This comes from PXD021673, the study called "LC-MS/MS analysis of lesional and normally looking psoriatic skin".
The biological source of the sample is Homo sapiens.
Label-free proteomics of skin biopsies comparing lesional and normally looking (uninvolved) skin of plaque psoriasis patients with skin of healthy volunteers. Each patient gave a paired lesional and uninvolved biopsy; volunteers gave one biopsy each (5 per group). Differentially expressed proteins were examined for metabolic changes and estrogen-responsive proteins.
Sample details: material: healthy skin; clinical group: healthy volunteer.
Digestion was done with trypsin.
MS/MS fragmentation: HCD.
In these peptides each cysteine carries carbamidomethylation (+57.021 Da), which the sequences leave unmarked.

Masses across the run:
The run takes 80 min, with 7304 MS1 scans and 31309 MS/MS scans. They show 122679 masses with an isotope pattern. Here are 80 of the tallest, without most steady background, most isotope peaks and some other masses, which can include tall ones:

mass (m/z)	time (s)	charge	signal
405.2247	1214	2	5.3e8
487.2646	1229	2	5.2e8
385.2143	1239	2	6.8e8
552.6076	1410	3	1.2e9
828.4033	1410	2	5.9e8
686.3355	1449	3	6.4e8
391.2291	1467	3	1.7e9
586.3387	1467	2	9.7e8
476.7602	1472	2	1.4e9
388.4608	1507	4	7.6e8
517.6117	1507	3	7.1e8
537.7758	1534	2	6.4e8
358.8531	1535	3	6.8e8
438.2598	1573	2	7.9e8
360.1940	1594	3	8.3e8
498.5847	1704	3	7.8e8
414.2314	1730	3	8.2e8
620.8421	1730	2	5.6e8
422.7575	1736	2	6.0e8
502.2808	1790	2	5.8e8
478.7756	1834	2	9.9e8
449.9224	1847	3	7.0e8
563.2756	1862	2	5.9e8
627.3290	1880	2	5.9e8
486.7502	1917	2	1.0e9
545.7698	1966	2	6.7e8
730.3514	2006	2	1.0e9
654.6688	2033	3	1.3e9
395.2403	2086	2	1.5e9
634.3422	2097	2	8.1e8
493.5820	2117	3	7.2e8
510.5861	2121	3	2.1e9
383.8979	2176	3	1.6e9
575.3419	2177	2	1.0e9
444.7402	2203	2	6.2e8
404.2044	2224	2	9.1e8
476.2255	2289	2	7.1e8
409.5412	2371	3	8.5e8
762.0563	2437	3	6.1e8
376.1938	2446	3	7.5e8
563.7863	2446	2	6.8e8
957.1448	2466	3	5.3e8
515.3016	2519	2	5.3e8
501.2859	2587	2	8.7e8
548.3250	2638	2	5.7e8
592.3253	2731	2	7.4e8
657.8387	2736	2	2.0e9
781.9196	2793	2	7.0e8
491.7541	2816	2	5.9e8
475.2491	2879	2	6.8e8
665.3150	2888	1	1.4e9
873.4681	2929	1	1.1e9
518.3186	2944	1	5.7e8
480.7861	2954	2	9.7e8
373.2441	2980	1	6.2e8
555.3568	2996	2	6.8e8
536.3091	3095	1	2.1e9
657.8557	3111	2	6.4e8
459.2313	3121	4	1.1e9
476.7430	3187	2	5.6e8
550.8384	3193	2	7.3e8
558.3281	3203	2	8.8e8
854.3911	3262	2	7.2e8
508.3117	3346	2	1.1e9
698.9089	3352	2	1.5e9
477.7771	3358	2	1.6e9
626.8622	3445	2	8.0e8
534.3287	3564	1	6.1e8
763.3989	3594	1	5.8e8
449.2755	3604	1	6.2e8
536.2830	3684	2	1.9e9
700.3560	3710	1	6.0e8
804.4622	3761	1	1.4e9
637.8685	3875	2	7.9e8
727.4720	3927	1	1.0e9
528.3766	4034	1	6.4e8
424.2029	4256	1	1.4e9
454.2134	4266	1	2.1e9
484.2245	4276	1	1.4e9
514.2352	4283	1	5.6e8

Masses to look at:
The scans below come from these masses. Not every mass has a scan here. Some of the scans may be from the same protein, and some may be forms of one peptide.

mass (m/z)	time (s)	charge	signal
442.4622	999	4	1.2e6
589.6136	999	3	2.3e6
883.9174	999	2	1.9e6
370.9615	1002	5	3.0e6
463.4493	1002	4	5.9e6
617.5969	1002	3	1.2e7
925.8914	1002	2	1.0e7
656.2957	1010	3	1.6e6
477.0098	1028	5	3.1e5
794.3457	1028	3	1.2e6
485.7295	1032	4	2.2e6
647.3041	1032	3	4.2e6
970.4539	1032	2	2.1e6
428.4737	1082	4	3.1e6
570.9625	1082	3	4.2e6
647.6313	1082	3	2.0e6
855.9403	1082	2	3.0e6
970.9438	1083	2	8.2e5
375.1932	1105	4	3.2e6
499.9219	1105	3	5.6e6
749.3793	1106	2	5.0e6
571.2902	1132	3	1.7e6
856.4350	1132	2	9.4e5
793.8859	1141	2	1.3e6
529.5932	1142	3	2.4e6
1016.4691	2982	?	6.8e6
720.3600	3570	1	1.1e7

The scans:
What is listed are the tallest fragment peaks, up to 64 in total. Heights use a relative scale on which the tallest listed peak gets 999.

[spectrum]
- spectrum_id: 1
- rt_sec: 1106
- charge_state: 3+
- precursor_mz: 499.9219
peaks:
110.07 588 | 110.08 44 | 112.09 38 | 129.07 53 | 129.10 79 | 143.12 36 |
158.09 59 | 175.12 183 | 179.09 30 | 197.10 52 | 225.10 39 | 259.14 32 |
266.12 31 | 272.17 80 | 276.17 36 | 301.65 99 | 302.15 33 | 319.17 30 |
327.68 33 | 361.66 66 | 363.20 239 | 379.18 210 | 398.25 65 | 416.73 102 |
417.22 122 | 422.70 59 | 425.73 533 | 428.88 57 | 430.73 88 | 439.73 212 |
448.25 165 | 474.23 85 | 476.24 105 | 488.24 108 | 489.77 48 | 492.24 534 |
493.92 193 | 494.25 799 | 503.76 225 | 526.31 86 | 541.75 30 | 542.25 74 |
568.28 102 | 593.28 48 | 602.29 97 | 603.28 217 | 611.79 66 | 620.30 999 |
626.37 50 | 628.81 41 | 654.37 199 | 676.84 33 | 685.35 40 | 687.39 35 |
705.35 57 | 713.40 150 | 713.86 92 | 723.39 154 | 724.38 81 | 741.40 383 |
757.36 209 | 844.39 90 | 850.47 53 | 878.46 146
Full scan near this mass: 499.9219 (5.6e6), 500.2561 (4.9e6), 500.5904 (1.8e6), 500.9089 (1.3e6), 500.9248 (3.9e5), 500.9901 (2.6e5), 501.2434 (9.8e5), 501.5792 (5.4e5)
Interpreted peaks: 620.30 is y5; 494.25 is precursor-NH3 3+; 110.07 is Imm-H; 492.24 is y4; 741.40 is b7; 363.20 is y3; 503.76 is b9 2+; 603.28 is y5-NH3; 439.73 is b8 2+; 379.18 is y6 2+; 757.36 is y6; 654.37 is b6; 493.92 is precursor-H2O 3+; 175.12 is y1; 723.39 is b7-H2O; 713.40 is a7; 878.46 is b8; 476.24 is y12 3+; 568.28 is b10 2+; 301.65 is y5-H2O 2+; 602.29 is y5-H2O; 713.86 is y12 2+; 844.39 is y7; 430.73 is b8-H2O 2+; 526.31 is b5; 474.23 is y4-H2O; 542.25 is y9-NH3 2+; 398.25 is b4; 422.70 is y7 2+; 158.09 is y1-NH3; 705.35 is y12-NH3 2+; 850.47 is a8; 129.07 is b2; 197.10 is int SH-CO; 626.37 is a6; 628.81 is y10 2+; 685.35 is y11 2+; 225.10 is int SH; 112.09 is Imm-R-NH3; 276.17 is y2; 676.84 is y11-NH3 2+; 327.68 is b6 2+; 259.14 is y2-NH3; 266.12 is int HQ; 541.75 is y9-H2O 2+; 319.17 is b6-NH3 2+
Proposed peptide: AGLRQQSHQESTR, 0.99
From: Filaggrin (FLG, P20930)

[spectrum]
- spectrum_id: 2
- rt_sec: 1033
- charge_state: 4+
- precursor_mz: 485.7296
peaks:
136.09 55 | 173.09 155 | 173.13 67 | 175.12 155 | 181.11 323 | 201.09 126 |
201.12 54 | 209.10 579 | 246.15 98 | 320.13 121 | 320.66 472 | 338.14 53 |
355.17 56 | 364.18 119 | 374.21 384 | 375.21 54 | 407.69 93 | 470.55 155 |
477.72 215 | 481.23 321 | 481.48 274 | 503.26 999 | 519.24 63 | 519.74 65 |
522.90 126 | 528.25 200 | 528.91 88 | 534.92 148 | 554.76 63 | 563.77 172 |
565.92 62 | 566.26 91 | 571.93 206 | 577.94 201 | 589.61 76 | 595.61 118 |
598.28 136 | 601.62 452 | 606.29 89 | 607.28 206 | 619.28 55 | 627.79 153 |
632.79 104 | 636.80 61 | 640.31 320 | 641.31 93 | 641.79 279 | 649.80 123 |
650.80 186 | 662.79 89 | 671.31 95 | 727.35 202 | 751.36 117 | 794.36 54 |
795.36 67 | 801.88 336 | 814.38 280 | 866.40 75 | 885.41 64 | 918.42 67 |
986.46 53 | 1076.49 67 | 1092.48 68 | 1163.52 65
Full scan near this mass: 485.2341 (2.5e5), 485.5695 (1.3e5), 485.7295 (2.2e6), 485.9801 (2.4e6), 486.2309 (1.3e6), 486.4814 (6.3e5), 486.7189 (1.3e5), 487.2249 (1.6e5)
Interpreted peaks: 503.26 is y4; 209.10 is b2; 320.66 is y5 2+; 601.62 is y17 3+; 374.21 is y3; 801.88 is y15 2+; 181.11 is a2; 481.23 is precursor-H2O 4+; 640.31 is y5; 814.38 is y7; 641.79 is b13-H2O 2+; 481.48 is precursor-NH3 4+; 477.72 is b9 2+; 607.28 is b12 2+; 727.35 is y6; 577.94 is y16 3+; 528.25 is b10 2+; 650.80 is b13 2+; 563.77 is b11 2+; 175.12 is y1; 173.09 is int TA; 534.92 is y15 3+; 598.28 is b12-H2O 2+; 522.90 is b15 3+; 201.09 is int AE; 320.13 is b3-H2O; 364.18 is y6 2+; 751.36 is y14 2+; 246.15 is y2; 407.69 is y7 2+; 866.40 is y16 2+; 519.74 is b10-NH3 2+; 885.41 is y8; 554.76 is b11-H2O 2+; 519.24 is b10-H2O 2+; 355.17 is y6-H2O 2+; 986.46 is y9; 338.14 is b3
Proposed peptide: HAETSSRGQTASSHEQAR, 0.99
From: Filaggrin (FLG, P20930)

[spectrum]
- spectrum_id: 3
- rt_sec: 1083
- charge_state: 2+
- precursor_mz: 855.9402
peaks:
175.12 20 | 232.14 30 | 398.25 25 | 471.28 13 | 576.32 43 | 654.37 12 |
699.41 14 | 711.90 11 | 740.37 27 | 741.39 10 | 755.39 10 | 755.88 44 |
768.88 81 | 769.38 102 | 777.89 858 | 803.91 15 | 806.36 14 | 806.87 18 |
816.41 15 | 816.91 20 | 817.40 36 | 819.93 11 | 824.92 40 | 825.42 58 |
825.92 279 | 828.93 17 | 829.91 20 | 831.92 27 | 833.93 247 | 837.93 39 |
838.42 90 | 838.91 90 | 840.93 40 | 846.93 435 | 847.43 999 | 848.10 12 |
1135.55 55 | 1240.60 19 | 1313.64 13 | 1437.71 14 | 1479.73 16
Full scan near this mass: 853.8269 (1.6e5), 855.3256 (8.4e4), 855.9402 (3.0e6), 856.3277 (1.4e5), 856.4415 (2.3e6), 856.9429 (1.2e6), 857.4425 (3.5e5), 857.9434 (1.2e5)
Against scan 1, the neutral mass is about 213.12 Da heavier. Shared peaks include that scan's b4, b6, b7 and y1. Moved by the same mass: scan 1's y3 to 576.32 (y5 here).
Interpreted peaks: 847.43 is precursor-NH3 2+; 846.93 is precursor-H2O 2+; 769.38 is b14 2+ M+1; 768.88 is b14 2+; 1135.55 is b10; 576.32 is y5; 232.14 is y2; 740.37 is b13 2+; 398.25 is b4; 175.12 is y1; 1479.73 is b13; 471.28 is y4-H2O; 1313.64 is y11; 654.37 is b6; 741.39 is b7
Proposed peptide: AGLRQQSHQESTRGR, 0.90
From: Filaggrin (FLG, P20930)

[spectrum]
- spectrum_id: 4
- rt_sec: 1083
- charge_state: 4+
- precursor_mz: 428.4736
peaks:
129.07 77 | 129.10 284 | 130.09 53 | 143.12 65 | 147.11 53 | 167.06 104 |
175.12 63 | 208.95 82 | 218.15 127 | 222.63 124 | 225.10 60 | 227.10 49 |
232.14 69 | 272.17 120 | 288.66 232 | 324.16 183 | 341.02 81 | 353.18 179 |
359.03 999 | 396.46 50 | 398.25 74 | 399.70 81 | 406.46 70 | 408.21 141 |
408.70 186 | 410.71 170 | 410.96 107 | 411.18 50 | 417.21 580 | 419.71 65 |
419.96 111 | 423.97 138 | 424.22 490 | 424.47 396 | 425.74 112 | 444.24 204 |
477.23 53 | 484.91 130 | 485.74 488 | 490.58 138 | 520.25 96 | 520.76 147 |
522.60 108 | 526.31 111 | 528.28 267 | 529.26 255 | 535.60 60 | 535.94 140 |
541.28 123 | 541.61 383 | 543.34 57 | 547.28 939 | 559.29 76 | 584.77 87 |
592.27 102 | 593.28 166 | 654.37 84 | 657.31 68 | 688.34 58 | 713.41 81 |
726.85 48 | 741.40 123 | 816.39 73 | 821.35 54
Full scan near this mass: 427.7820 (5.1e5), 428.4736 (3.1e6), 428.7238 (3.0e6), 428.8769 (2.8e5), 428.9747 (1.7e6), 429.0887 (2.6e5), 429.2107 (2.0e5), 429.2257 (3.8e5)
Same neutral mass as scan 3, at another charge and at about the same time. The peaks in common include scan 3's b4, b6, b7, y1 and y2.
Interpreted peaks: 547.28 is y14 3+; 417.21 is y7 2+; 424.22 is precursor-NH3 4+; 485.74 is y8 2+; 424.47 is precursor-NH3 4+ M+1; 528.28 is y13 3+; 529.26 is y9 2+; 288.66 is y5 2+; 408.70 is y7-NH3 2+; 324.16 is y8 3+; 353.18 is y6 2+; 410.71 is y14 4+; 423.97 is precursor-H2O 4+; 490.58 is y12 3+; 741.40 is b7; 526.31 is b5; 410.96 is y14 4+ M+1; 520.25 is y9-H2O 2+; 584.77 is y10-NH3 2+; 654.37 is b6; 713.41 is a7; 129.07 is b2; 559.29 is y5-NH3; 398.25 is b4; 816.39 is y7-NH3; 232.14 is y2; 657.31 is y11 2+; 175.12 is y1; 225.10 is int SH; 688.34 is y6-NH3; 477.23 is y8-NH3 2+; 130.09 is y3 3+; 396.46 is y13 4+; 726.85 is y12-NH3 2+
Proposed peptide: AGLRQQSHQESTRGR, 0.99
From: Filaggrin (FLG, P20930)

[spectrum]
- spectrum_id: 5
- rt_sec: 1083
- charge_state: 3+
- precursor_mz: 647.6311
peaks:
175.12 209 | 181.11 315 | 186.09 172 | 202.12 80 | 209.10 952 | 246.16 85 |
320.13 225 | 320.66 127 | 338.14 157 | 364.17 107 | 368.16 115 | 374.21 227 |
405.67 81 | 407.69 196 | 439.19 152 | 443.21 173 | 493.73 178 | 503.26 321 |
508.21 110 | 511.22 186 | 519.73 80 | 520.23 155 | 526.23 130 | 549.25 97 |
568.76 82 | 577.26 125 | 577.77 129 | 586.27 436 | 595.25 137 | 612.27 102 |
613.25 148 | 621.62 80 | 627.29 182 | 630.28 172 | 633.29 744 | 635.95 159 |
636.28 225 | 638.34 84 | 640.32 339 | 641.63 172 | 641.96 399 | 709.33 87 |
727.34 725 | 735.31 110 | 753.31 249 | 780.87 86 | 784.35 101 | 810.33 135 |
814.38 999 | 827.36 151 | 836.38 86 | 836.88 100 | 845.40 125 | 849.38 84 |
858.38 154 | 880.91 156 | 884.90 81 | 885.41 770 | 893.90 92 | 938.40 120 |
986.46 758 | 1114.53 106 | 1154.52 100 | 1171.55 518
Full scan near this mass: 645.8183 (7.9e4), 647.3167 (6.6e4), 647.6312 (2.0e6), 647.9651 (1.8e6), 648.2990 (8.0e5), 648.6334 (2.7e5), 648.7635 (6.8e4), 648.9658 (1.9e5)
Against scan 2, the neutral mass is about 0.98 Da heavier. Recurring here: scan 2's y5, y5 2+, y6, y6 2+, y7, y7 2+, y8 and y9.
Interpreted peaks: 814.38 is y7; 209.10 is b2; 885.41 is y8; 986.46 is y9; 727.34 is y6; 1171.55 is y11; 586.27 is y11 2+; 641.96 is precursor-NH3 3+; 640.32 is y5; 503.26 is y4; 181.11 is a2; 753.31 is b7-NH3; 374.21 is y3; 320.13 is b3-H2O; 175.12 is y1; 407.69 is y7 2+; 493.73 is y9 2+; 443.21 is y8 2+; 186.09 is int GQ; 641.63 is precursor-H2O 3+; 338.14 is b3; 520.23 is b10-NH3 2+; 858.38 is y16-NH3 2+; 439.19 is b4; 827.36 is b8; 613.25 is b6; 595.25 is b6-H2O; 810.33 is b8-NH3; 526.23 is b5; 577.77 is y11-NH3 2+; 320.66 is y5 2+; 577.26 is y11-H2O 2+; 938.40 is b9-NH3; 508.21 is b5-H2O; 364.17 is y6 2+; 1114.53 is y10; 1154.52 is y11-NH3; 549.25 is y10-NH3 2+; 893.90 is y17-NH3 2+; 709.33 is y6-H2O; 246.16 is y2; 405.67 is b8-NH3 2+; 519.73 is b10-H2O 2+
Proposed peptide: HAETSSR(+0.98)GQTASSHEQAR, 0.90
From: Filaggrin (FLG, P20930)

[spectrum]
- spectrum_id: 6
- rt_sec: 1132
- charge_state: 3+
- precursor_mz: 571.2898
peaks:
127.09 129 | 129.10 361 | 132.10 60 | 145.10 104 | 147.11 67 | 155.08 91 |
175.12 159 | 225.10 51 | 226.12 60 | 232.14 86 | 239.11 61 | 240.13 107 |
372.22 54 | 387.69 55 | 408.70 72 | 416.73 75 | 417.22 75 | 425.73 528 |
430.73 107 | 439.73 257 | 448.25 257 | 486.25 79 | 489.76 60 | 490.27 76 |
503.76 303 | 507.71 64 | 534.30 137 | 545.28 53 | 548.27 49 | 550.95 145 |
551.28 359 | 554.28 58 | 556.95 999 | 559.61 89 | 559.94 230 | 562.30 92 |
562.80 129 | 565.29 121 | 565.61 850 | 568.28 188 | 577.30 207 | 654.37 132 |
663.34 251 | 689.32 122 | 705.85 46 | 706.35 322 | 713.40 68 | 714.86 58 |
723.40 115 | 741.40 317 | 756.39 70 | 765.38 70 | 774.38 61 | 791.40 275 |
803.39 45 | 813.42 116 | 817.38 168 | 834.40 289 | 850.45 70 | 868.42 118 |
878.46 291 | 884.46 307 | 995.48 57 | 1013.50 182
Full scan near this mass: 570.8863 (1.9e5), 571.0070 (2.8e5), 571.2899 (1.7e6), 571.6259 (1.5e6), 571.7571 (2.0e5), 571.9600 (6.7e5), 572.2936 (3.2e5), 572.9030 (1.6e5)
Against scan 3, this peptide measures about 0.98 Da heavier. Shared peaks include that scan's b6, b7, y1 and y2. Moved by the same mass: that scan's y5 to 577.30.
Interpreted peaks: 565.61 is precursor-NH3 3+; 706.35 is y6; 741.40 is b7; 503.76 is b9 2+; 878.46 is b8; 834.40 is y7; 439.73 is b8 2+; 577.30 is y5; 568.28 is b10 2+; 817.38 is y7-NH3; 175.12 is y1; 654.37 is b6; 689.32 is y6-NH3; 565.29 is precursor-H2O 3+; 723.40 is b7-H2O; 430.73 is b8-H2O 2+; 232.14 is y2; 490.27 is y4; 408.70 is y7-H2O 2+; 713.40 is a7
Proposed peptide: AGLRQQSHQESTR(+0.98)GR, 0.90
From: Filaggrin (FLG, P20930)

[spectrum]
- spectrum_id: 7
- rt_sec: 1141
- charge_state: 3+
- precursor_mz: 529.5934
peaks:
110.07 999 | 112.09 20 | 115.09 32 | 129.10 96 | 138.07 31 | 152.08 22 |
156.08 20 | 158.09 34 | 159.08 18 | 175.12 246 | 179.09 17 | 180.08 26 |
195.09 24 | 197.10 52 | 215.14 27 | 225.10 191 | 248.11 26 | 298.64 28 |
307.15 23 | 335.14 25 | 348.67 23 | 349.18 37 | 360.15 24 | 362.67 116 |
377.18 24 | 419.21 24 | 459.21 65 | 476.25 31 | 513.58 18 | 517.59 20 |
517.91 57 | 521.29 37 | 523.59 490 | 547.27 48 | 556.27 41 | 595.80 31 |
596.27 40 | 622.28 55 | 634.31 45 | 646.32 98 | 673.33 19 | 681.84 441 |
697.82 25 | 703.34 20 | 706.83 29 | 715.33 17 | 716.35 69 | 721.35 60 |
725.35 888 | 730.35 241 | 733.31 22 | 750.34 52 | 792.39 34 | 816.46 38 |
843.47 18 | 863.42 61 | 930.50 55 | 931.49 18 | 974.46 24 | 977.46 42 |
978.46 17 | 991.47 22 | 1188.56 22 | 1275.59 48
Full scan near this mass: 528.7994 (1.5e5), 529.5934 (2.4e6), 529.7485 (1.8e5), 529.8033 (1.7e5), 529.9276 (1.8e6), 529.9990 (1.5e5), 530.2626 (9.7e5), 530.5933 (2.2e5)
Interpreted peaks: 110.07 is Imm-H; 725.35 is y15 2+; 523.59 is precursor-H2O 3+; 681.84 is y14 2+; 175.12 is y1; 225.10 is b2; 646.32 is y13 2+; 716.35 is y15-H2O 2+; 721.35 is y7; 197.10 is a2; 634.31 is y6; 977.46 is y10; 556.27 is b12 2+; 158.09 is y1-NH3; 792.39 is y8; 595.80 is y12 2+; 476.25 is y4; 706.83 is b15 2+; 697.82 is b15-H2O 2+; 377.18 is y3; 360.15 is y3-NH3; 703.34 is y7-H2O; 112.09 is Imm-R-NH3; 673.33 is y14-NH3 2+; 159.08 is int SA
Proposed peptide: HSATGRGQASSAVSDR, 0.99
From: Filaggrin (FLG, P20930)

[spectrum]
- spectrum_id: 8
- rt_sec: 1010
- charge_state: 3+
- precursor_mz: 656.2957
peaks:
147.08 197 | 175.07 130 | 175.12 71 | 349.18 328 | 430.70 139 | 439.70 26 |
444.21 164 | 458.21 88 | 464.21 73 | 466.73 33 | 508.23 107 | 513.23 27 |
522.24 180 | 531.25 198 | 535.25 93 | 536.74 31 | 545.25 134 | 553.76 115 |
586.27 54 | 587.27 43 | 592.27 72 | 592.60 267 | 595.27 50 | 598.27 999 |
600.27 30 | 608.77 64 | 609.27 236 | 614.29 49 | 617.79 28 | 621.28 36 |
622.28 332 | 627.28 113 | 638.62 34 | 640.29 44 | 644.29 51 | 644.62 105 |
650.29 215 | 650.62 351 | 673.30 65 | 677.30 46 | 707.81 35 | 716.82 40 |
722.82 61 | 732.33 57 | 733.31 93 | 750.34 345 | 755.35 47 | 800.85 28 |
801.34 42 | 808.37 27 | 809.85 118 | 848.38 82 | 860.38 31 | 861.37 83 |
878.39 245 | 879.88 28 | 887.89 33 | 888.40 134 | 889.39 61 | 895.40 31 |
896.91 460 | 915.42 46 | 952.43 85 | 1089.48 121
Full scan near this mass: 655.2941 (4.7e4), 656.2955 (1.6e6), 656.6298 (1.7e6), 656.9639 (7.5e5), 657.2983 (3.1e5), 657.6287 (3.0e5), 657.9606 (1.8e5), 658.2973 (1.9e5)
Interpreted peaks: 598.27 is y17 3+; 896.91 is y17 2+; 650.62 is precursor-NH3 3+; 750.34 is y7; 622.28 is y6; 349.18 is y3; 878.39 is y8; 609.27 is b12 2+; 650.29 is precursor-H2O 3+; 147.08 is a2; 430.70 is y8-H2O 2+; 545.25 is b11 2+; 888.40 is y17-NH3 2+; 175.07 is b2; 1089.48 is b11; 809.85 is b16 2+; 627.28 is y18 3+; 508.23 is y9 2+; 733.31 is y7-NH3; 535.25 is y5; 952.43 is b10; 861.37 is y8-NH3; 848.38 is y16 2+; 464.21 is y4; 175.12 is y1; 673.30 is b13 2+; 608.77 is y12 2+; 732.33 is y7-H2O; 614.29 is b6; 755.35 is y14 2+; 677.30 is y13 2+; 801.34 is b16-NH3 2+; 716.82 is b14 2+; 707.81 is b14-H2O 2+; 895.40 is b9; 860.38 is y8-H2O; 536.74 is y10 2+; 600.27 is b12-H2O 2+; 800.85 is b16-H2O 2+; 808.37 is b8; 439.70 is y8 2+
Proposed peptide: SSPGERHGSGHQQSADSSR, 0.99
From: Filaggrin (FLG, P20930)

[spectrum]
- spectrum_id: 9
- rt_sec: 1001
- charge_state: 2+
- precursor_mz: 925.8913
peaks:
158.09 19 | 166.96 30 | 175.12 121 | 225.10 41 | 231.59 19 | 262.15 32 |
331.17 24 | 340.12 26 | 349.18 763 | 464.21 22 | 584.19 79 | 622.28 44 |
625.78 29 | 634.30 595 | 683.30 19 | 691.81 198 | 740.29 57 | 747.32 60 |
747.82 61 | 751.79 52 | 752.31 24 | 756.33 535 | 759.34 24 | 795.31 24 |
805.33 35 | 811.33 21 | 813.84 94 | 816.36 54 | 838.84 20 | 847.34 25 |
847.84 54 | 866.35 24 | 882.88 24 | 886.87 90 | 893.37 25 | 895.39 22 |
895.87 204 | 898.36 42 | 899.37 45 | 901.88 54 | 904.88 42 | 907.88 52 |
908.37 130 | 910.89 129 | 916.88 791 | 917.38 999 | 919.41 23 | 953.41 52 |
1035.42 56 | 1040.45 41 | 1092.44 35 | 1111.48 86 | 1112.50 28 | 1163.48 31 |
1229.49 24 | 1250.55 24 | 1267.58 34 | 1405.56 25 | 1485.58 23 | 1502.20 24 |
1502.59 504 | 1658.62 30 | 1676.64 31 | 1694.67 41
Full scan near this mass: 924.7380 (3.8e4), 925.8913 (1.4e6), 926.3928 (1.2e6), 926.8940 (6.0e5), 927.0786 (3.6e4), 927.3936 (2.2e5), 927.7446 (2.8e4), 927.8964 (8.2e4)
Interpreted peaks: 917.38 is precursor-NH3 2+; 916.88 is precursor-H2O 2+; 349.18 is y3; 634.30 is y12 2+; 756.33 is y14 2+; 1502.59 is b14; 691.81 is y13 2+; 175.12 is y1; 813.84 is y15 2+; 1111.48 is y11; 584.19 is b5; 747.82 is y14-NH3 2+; 747.32 is y14-H2O 2+; 740.29 is b6; 1035.42 is b9; 816.36 is y8; 953.41 is y9; 751.79 is b14 2+; 899.37 is b8 M+1; 622.28 is y6; 898.36 is b8; 1040.45 is y10; 225.10 is b2; 1092.44 is b10; 805.33 is y15-NH3 2+; 1267.58 is y12; 262.15 is y2; 1676.64 is b16; 625.78 is y12-NH3 2+; 340.12 is b3; 795.31 is b15 2+; 331.17 is y3-H2O; 1250.55 is y12-NH3; 759.34 is y7; 1229.49 is b11; 1485.58 is b14-NH3; 464.21 is y4; 811.33 is b7; 838.84 is b16 2+; 683.30 is y13-NH3 2+; 158.09 is y1-NH3
Proposed peptide: SHDEDRASHGHSADSSR, 0.99
From: Filaggrin (FLG, P20930)

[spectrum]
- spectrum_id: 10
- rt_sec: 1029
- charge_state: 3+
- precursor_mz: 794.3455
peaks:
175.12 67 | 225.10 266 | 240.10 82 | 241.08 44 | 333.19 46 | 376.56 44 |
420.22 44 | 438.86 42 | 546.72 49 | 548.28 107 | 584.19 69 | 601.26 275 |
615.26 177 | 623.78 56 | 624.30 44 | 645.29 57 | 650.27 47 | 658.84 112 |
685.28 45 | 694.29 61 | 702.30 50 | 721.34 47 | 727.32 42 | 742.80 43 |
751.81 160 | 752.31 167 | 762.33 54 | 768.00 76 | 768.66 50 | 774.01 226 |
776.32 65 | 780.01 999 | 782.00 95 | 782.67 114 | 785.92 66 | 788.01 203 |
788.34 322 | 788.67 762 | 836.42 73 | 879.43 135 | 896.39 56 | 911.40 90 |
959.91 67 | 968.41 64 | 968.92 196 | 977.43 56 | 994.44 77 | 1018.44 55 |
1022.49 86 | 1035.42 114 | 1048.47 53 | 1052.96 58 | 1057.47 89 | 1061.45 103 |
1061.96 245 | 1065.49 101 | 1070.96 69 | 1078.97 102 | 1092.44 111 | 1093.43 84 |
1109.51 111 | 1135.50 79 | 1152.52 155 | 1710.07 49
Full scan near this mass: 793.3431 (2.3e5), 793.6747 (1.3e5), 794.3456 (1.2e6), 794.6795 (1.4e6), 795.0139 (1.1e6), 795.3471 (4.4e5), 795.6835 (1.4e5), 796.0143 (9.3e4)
Against scan 9, the neutral mass is about 530.25 Da heavier. Shared peaks include scan 9's b2, b5, b9, b10, b14 2+ and y1. Moved by the same mass, divided by the ion's charge: that scan's y3 to 879.43 (y8 here), y4 to 994.44 (y9 here), y6 to 1152.52 (y11 here), y15 2+ to 1078.97 (y20 2+ here).
Interpreted peaks: 788.67 is precursor-NH3 3+; 788.34 is precursor-H2O 3+; 225.10 is b2; 615.26 is b11 2+; 752.31 is b14 2+ M+1; 751.81 is b14 2+; 1152.52 is y11; 879.43 is y8; 1035.42 is b9; 1092.44 is b10; 548.28 is y5; 1078.97 is y20 2+; 1065.49 is y10; 1135.50 is y11-NH3; 994.44 is y9; 584.19 is b5; 175.12 is y1; 694.29 is b13 2+; 645.29 is y12 2+; 977.43 is y9-NH3; 1048.47 is y10-NH3; 546.72 is b10 2+; 650.27 is b12-NH3 2+; 333.19 is y3; 685.28 is b13-H2O 2+; 420.22 is y4; 742.80 is b14-H2O 2+
Proposed peptide: SHDEDRASHGHSADSSR(+0.98)QSGTR, 0.85
From: Filaggrin (FLG, P20930)

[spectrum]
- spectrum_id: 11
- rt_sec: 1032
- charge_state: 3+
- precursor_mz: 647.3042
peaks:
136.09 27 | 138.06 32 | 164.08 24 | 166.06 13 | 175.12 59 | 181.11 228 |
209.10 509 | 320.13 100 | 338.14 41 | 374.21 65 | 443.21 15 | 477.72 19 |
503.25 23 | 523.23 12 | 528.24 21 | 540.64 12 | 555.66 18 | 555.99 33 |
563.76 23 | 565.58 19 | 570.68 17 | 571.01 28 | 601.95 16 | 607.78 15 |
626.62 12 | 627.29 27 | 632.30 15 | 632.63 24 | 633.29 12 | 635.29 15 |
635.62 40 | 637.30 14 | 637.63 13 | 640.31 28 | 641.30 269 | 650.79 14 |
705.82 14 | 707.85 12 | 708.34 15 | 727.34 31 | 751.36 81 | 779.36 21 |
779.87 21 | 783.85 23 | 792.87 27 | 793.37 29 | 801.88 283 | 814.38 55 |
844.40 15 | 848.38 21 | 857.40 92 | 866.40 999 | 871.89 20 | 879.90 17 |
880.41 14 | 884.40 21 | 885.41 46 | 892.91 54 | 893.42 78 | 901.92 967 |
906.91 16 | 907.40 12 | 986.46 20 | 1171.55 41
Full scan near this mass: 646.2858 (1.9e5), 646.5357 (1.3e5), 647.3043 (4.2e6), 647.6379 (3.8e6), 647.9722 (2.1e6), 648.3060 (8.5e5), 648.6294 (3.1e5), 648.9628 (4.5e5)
The same neutral mass as scan 2, in a different charge state and at about the same time. Recurring here: scan 2's y5, y6, y7, y8, y9, y14 2+, y15 2+ and y16 2+.
Interpreted peaks: 866.40 is y16 2+; 901.92 is y17 2+; 209.10 is b2; 801.88 is y15 2+; 641.30 is precursor-H2O 3+; 181.11 is a2; 320.13 is b3-H2O; 857.40 is y16-H2O 2+; 751.36 is y14 2+; 893.42 is y17-NH3 2+; 374.21 is y3; 175.12 is y1; 814.38 is y7; 892.91 is y17-H2O 2+; 885.41 is y8; 1171.55 is y11; 338.14 is b3; 727.34 is y6; 793.37 is y15-NH3 2+; 640.31 is y5; 792.87 is y15-H2O 2+; 563.76 is b11 2+; 783.85 is b15 2+; 503.25 is y4; 528.24 is b10 2+; 986.46 is y9; 477.72 is b9 2+; 708.34 is y13 2+ M+1; 443.21 is y8 2+; 650.79 is b13 2+; 707.85 is y13 2+
Proposed peptide: HAETSSRGQTASSHEQAR, 0.99
From: Filaggrin (FLG, P20930)

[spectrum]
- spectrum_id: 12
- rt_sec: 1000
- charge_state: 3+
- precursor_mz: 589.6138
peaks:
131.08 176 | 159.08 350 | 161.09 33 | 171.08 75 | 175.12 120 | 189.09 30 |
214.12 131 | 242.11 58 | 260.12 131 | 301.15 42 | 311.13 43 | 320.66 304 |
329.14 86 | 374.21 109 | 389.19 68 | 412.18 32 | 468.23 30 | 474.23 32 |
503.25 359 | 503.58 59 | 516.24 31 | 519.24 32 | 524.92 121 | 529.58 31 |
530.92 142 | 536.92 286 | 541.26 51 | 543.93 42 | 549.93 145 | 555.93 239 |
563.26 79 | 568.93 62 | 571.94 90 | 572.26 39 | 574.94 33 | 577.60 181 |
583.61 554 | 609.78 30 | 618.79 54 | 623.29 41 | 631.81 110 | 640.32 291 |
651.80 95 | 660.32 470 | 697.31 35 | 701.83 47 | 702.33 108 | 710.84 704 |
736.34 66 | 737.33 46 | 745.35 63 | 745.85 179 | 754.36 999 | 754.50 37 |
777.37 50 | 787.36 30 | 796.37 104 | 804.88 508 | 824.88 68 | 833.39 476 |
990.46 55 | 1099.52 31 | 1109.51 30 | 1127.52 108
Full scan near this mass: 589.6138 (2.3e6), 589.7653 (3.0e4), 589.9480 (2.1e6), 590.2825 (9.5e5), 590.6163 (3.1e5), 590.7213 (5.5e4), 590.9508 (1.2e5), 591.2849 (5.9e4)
Interpreted peaks: 754.36 is y14 2+; 710.84 is y13 2+; 583.61 is precursor-H2O 3+; 804.88 is y15 2+; 833.39 is y16 2+; 660.32 is y12 2+; 503.25 is y4; 159.08 is b2; 320.66 is y5 2+; 640.32 is y5; 536.92 is y15 3+; 555.93 is y16 3+; 745.85 is y14-NH3 2+; 131.08 is a2; 260.12 is b3; 175.12 is y1; 631.81 is y11 2+; 374.21 is y3; 1127.52 is b12; 702.33 is y13-NH3 2+; 796.37 is y15-NH3 2+; 651.80 is y12-NH3 2+; 329.14 is b4-H2O; 171.08 is int TS-H2O; 389.19 is y6 2+; 824.88 is y16-NH3 2+; 745.35 is y14-H2O 2+; 242.11 is b3-H2O; 990.46 is b11; 777.37 is y6; 701.83 is y13-H2O 2+; 697.31 is b14 2+; 161.09 is int TS-CO; 516.24 is y9-H2O 2+; 1099.52 is a12; 189.09 is int TS; 1109.51 is b12-H2O
Proposed peptide: TGTSTGGRQGSHHEQAR, 0.99
From: Filaggrin (FLG, P20930)

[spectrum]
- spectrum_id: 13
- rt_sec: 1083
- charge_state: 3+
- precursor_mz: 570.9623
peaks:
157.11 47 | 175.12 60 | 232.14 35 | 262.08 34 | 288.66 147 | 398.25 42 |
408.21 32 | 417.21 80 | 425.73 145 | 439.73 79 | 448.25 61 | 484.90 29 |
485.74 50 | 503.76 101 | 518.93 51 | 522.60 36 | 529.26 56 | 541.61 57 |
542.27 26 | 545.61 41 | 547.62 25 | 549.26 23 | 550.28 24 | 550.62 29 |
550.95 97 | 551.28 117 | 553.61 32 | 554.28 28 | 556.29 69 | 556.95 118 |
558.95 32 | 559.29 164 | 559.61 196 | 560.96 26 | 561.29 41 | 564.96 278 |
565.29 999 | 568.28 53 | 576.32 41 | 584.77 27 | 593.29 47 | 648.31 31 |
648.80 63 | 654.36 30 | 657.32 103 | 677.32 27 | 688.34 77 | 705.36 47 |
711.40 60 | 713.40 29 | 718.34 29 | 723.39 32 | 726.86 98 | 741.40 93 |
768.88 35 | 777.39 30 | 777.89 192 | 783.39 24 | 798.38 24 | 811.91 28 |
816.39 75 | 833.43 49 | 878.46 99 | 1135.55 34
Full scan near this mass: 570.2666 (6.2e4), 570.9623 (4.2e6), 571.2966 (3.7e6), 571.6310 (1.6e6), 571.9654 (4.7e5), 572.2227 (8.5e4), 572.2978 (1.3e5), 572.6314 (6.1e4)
The same neutral mass as scan 4, in a different charge state and at about the same time. Recurring here: scan 4's b7, y1, y2, y5 2+, y7 2+, y8 2+, y9 2+ and y11 2+.
Interpreted peaks: 565.29 is precursor-NH3 3+; 564.96 is precursor-H2O 3+; 288.66 is y5 2+; 657.32 is y11 2+; 503.76 is b9 2+; 878.46 is b8; 726.86 is y12-NH3 2+; 741.40 is b7; 417.21 is y7 2+; 439.73 is b8 2+; 688.34 is y6-NH3; 816.39 is y7-NH3; 648.80 is y11-NH3 2+; 175.12 is y1; 529.26 is y9 2+; 568.28 is b10 2+; 485.74 is y8 2+; 833.43 is y7; 705.36 is y6; 593.29 is y10 2+; 157.11 is y1-H2O; 398.25 is b4; 576.32 is y5; 232.14 is y2; 768.88 is b14 2+; 1135.55 is b10; 723.39 is b7-H2O; 408.21 is y7-H2O 2+; 648.31 is y11-H2O 2+; 654.36 is b6; 713.40 is a7; 811.91 is y14-NH3 2+; 584.77 is y10-NH3 2+; 783.39 is y13-NH3 2+
Proposed peptide: AGLRQQSHQESTRGR, 0.99
From: Filaggrin (FLG, P20930)

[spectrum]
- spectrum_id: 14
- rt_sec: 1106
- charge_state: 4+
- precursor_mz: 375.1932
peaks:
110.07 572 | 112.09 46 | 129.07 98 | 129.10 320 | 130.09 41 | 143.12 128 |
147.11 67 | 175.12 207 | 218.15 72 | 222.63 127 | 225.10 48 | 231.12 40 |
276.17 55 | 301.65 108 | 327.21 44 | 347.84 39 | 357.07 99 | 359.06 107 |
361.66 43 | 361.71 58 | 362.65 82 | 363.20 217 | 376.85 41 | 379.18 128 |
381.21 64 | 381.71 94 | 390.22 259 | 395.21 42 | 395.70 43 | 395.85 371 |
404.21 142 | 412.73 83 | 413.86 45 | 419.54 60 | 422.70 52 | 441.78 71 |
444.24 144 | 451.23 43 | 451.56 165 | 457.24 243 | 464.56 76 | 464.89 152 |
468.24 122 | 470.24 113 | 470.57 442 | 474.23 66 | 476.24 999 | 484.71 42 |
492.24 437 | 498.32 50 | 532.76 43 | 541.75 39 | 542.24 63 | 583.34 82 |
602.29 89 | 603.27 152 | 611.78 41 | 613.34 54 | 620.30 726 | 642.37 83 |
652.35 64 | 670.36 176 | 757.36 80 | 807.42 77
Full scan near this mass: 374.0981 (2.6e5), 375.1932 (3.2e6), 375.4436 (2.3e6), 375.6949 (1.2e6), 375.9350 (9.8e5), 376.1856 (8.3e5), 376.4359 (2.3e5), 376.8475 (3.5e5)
The same neutral mass as scan 1, at another charge and at about the same time. The peaks in common include that scan's y2, y3, y4, y5, y6, y6 2+, y7 2+ and y12 3+.
Interpreted peaks: 476.24 is y12 3+; 620.30 is y5; 110.07 is Imm-H; 492.24 is y4; 457.24 is y11 3+; 363.20 is y3; 175.12 is y1; 603.27 is y5-NH3; 379.18 is y6 2+; 301.65 is y5-H2O 2+; 129.07 is b2; 602.29 is y5-H2O; 757.36 is y6; 474.23 is y4-H2O; 542.24 is y9-NH3 2+; 419.54 is y10 3+; 276.17 is y2; 422.70 is y7 2+; 225.10 is int SH; 112.09 is Imm-R-NH3; 327.21 is int GLR; 541.75 is y9-H2O 2+
Proposed peptide: AGLRQQSHQESTR, 0.99
From: Filaggrin (FLG, P20930)

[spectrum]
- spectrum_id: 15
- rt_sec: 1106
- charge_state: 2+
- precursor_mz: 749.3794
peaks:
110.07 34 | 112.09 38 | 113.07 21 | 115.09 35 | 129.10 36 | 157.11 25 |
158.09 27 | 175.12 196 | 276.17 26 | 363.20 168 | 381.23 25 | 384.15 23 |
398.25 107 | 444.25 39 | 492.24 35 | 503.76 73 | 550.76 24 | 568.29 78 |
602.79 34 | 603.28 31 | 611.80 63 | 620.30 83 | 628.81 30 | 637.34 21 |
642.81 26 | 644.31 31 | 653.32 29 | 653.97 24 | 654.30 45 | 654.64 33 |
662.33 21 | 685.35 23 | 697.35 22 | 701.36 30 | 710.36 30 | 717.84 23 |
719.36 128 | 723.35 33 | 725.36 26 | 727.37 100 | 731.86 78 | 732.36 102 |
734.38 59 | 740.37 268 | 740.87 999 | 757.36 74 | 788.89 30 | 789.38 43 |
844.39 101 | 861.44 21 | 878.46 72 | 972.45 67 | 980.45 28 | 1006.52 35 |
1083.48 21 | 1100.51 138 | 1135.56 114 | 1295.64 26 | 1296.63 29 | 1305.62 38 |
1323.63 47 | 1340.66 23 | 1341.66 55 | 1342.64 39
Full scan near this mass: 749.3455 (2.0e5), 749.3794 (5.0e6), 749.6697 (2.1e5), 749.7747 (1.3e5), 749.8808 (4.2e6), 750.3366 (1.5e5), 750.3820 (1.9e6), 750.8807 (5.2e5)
Same neutral mass as scan 1, at another charge and at about the same time. Recurring here: scan 1's y2, y3, y4, y5, y6, y7, y10 2+ and y11 2+.
Interpreted peaks: 740.87 is precursor-NH3 2+; 740.37 is precursor-H2O 2+; 175.12 is y1; 363.20 is y3; 1100.51 is y9; 1135.56 is b10; 398.25 is b4; 844.39 is y7; 620.30 is y5; 568.29 is b10 2+; 757.36 is y6; 503.76 is b9 2+; 878.46 is b8; 972.45 is y8; 611.80 is b11 2+; 1323.63 is b12; 1305.62 is b12-H2O; 112.09 is Imm-R-NH3; 1006.52 is b9; 492.24 is y4; 110.07 is Imm-H; 602.79 is b11-H2O 2+; 603.28 is y5-NH3; 628.81 is y10 2+; 1296.63 is a12 M+1; 653.32 is b12-H2O 2+; 158.09 is y1-NH3; 276.17 is y2; 1295.64 is a12; 157.11 is y1-H2O; 381.23 is b4-NH3; 550.76 is y9 2+; 685.35 is y11 2+; 637.34 is b6-NH3; 861.44 is b8-NH3; 1083.48 is y9-NH3; 662.33 is b12 2+
Proposed peptide: AGLRQQSHQESTR, 0.99
From: Filaggrin (FLG, P20930)

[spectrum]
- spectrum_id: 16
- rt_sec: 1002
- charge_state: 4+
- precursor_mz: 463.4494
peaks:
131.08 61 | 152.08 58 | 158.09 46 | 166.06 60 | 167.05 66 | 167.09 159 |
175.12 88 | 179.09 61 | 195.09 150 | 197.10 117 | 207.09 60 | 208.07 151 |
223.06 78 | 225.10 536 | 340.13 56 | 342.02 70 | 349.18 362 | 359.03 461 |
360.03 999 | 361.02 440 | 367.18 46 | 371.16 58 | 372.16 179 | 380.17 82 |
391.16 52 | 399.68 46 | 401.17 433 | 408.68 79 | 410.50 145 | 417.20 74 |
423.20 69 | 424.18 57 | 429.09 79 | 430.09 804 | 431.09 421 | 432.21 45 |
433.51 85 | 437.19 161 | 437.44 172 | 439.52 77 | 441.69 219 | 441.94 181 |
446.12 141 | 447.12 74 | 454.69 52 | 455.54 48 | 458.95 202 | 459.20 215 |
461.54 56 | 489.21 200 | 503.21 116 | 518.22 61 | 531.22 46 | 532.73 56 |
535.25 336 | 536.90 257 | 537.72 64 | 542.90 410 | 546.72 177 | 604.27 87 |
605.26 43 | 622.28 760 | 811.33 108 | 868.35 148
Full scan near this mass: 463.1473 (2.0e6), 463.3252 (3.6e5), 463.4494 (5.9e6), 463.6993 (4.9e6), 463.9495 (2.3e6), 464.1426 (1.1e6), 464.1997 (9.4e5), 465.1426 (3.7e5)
The same neutral mass as scan 9, in a different charge state and at about the same time. Shared peaks include scan 9's b2, b3, b7, y1, y3 and y6.
Interpreted peaks: 622.28 is y6; 225.10 is b2; 542.90 is y15 3+; 349.18 is y3; 535.25 is y5; 441.69 is y16 4+; 459.20 is precursor-NH3 4+; 458.95 is precursor-H2O 4+; 441.94 is y16 4+ M+1; 546.72 is b10 2+; 410.50 is b11 3+; 197.10 is a2; 811.33 is b7; 175.12 is y1; 604.27 is y6-H2O; 380.17 is y7 2+; 408.68 is y8 2+; 439.52 is b12 3+; 423.20 is y12 3+; 537.72 is b10-H2O 2+; 518.22 is b9 2+; 207.09 is b2-H2O; 371.16 is y11 3+; 461.54 is y13 3+; 340.13 is b3; 399.68 is y8-H2O 2+; 158.09 is y1-NH3
Proposed peptide: SHDEDRASHGHSADSSR, 0.99
From: Filaggrin (FLG, P20930)

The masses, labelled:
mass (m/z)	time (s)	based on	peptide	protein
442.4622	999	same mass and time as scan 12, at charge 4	TGTSTGGRQGSHHEQAR	FLG
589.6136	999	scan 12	TGTSTGGRQGSHHEQAR	FLG
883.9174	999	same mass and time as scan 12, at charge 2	TGTSTGGRQGSHHEQAR	FLG
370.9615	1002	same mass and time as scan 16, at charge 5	SHDEDRASHGHSADSSR	FLG
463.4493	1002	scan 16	SHDEDRASHGHSADSSR	FLG
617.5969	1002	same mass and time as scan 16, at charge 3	SHDEDRASHGHSADSSR	FLG
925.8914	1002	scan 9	SHDEDRASHGHSADSSR	FLG
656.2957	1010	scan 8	SSPGERHGSGHQQSADSSR	FLG
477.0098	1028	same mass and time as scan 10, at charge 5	SHDEDRASHGHSADSSR(+0.98)QSGTR	FLG
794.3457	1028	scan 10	SHDEDRASHGHSADSSR(+0.98)QSGTR	FLG
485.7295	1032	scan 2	HAETSSRGQTASSHEQAR	FLG
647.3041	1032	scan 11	HAETSSRGQTASSHEQAR	FLG
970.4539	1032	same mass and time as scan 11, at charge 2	HAETSSRGQTASSHEQAR	FLG
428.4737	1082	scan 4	AGLRQQSHQESTRGR	FLG
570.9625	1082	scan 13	AGLRQQSHQESTRGR	FLG
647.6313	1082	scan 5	HAETSSR(+0.98)GQTASSHEQAR	FLG
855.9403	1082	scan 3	AGLRQQSHQESTRGR	FLG
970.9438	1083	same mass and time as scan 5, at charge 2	HAETSSR(+0.98)GQTASSHEQAR	FLG
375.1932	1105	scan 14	AGLRQQSHQESTR	FLG
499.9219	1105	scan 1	AGLRQQSHQESTR	FLG
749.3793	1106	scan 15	AGLRQQSHQESTR	FLG
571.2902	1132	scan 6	AGLRQQSHQESTR(+0.98)GR	FLG
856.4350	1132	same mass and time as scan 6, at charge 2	AGLRQQSHQESTR(+0.98)GR	FLG
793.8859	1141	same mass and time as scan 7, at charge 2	HSATGRGQASSAVSDR	FLG
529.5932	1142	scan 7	HSATGRGQASSAVSDR	FLG
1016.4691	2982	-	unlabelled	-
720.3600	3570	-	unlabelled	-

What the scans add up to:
- Scans 1, 2, 3, 4, 5, 6, 7, 8, 9, 10, 11, 12, 13, 14, 15 and 16: 8 peptides of Filaggrin (FLG, P20930). These scans cover residues 338-412, 443-457 and 485-501 of its 4061 residues.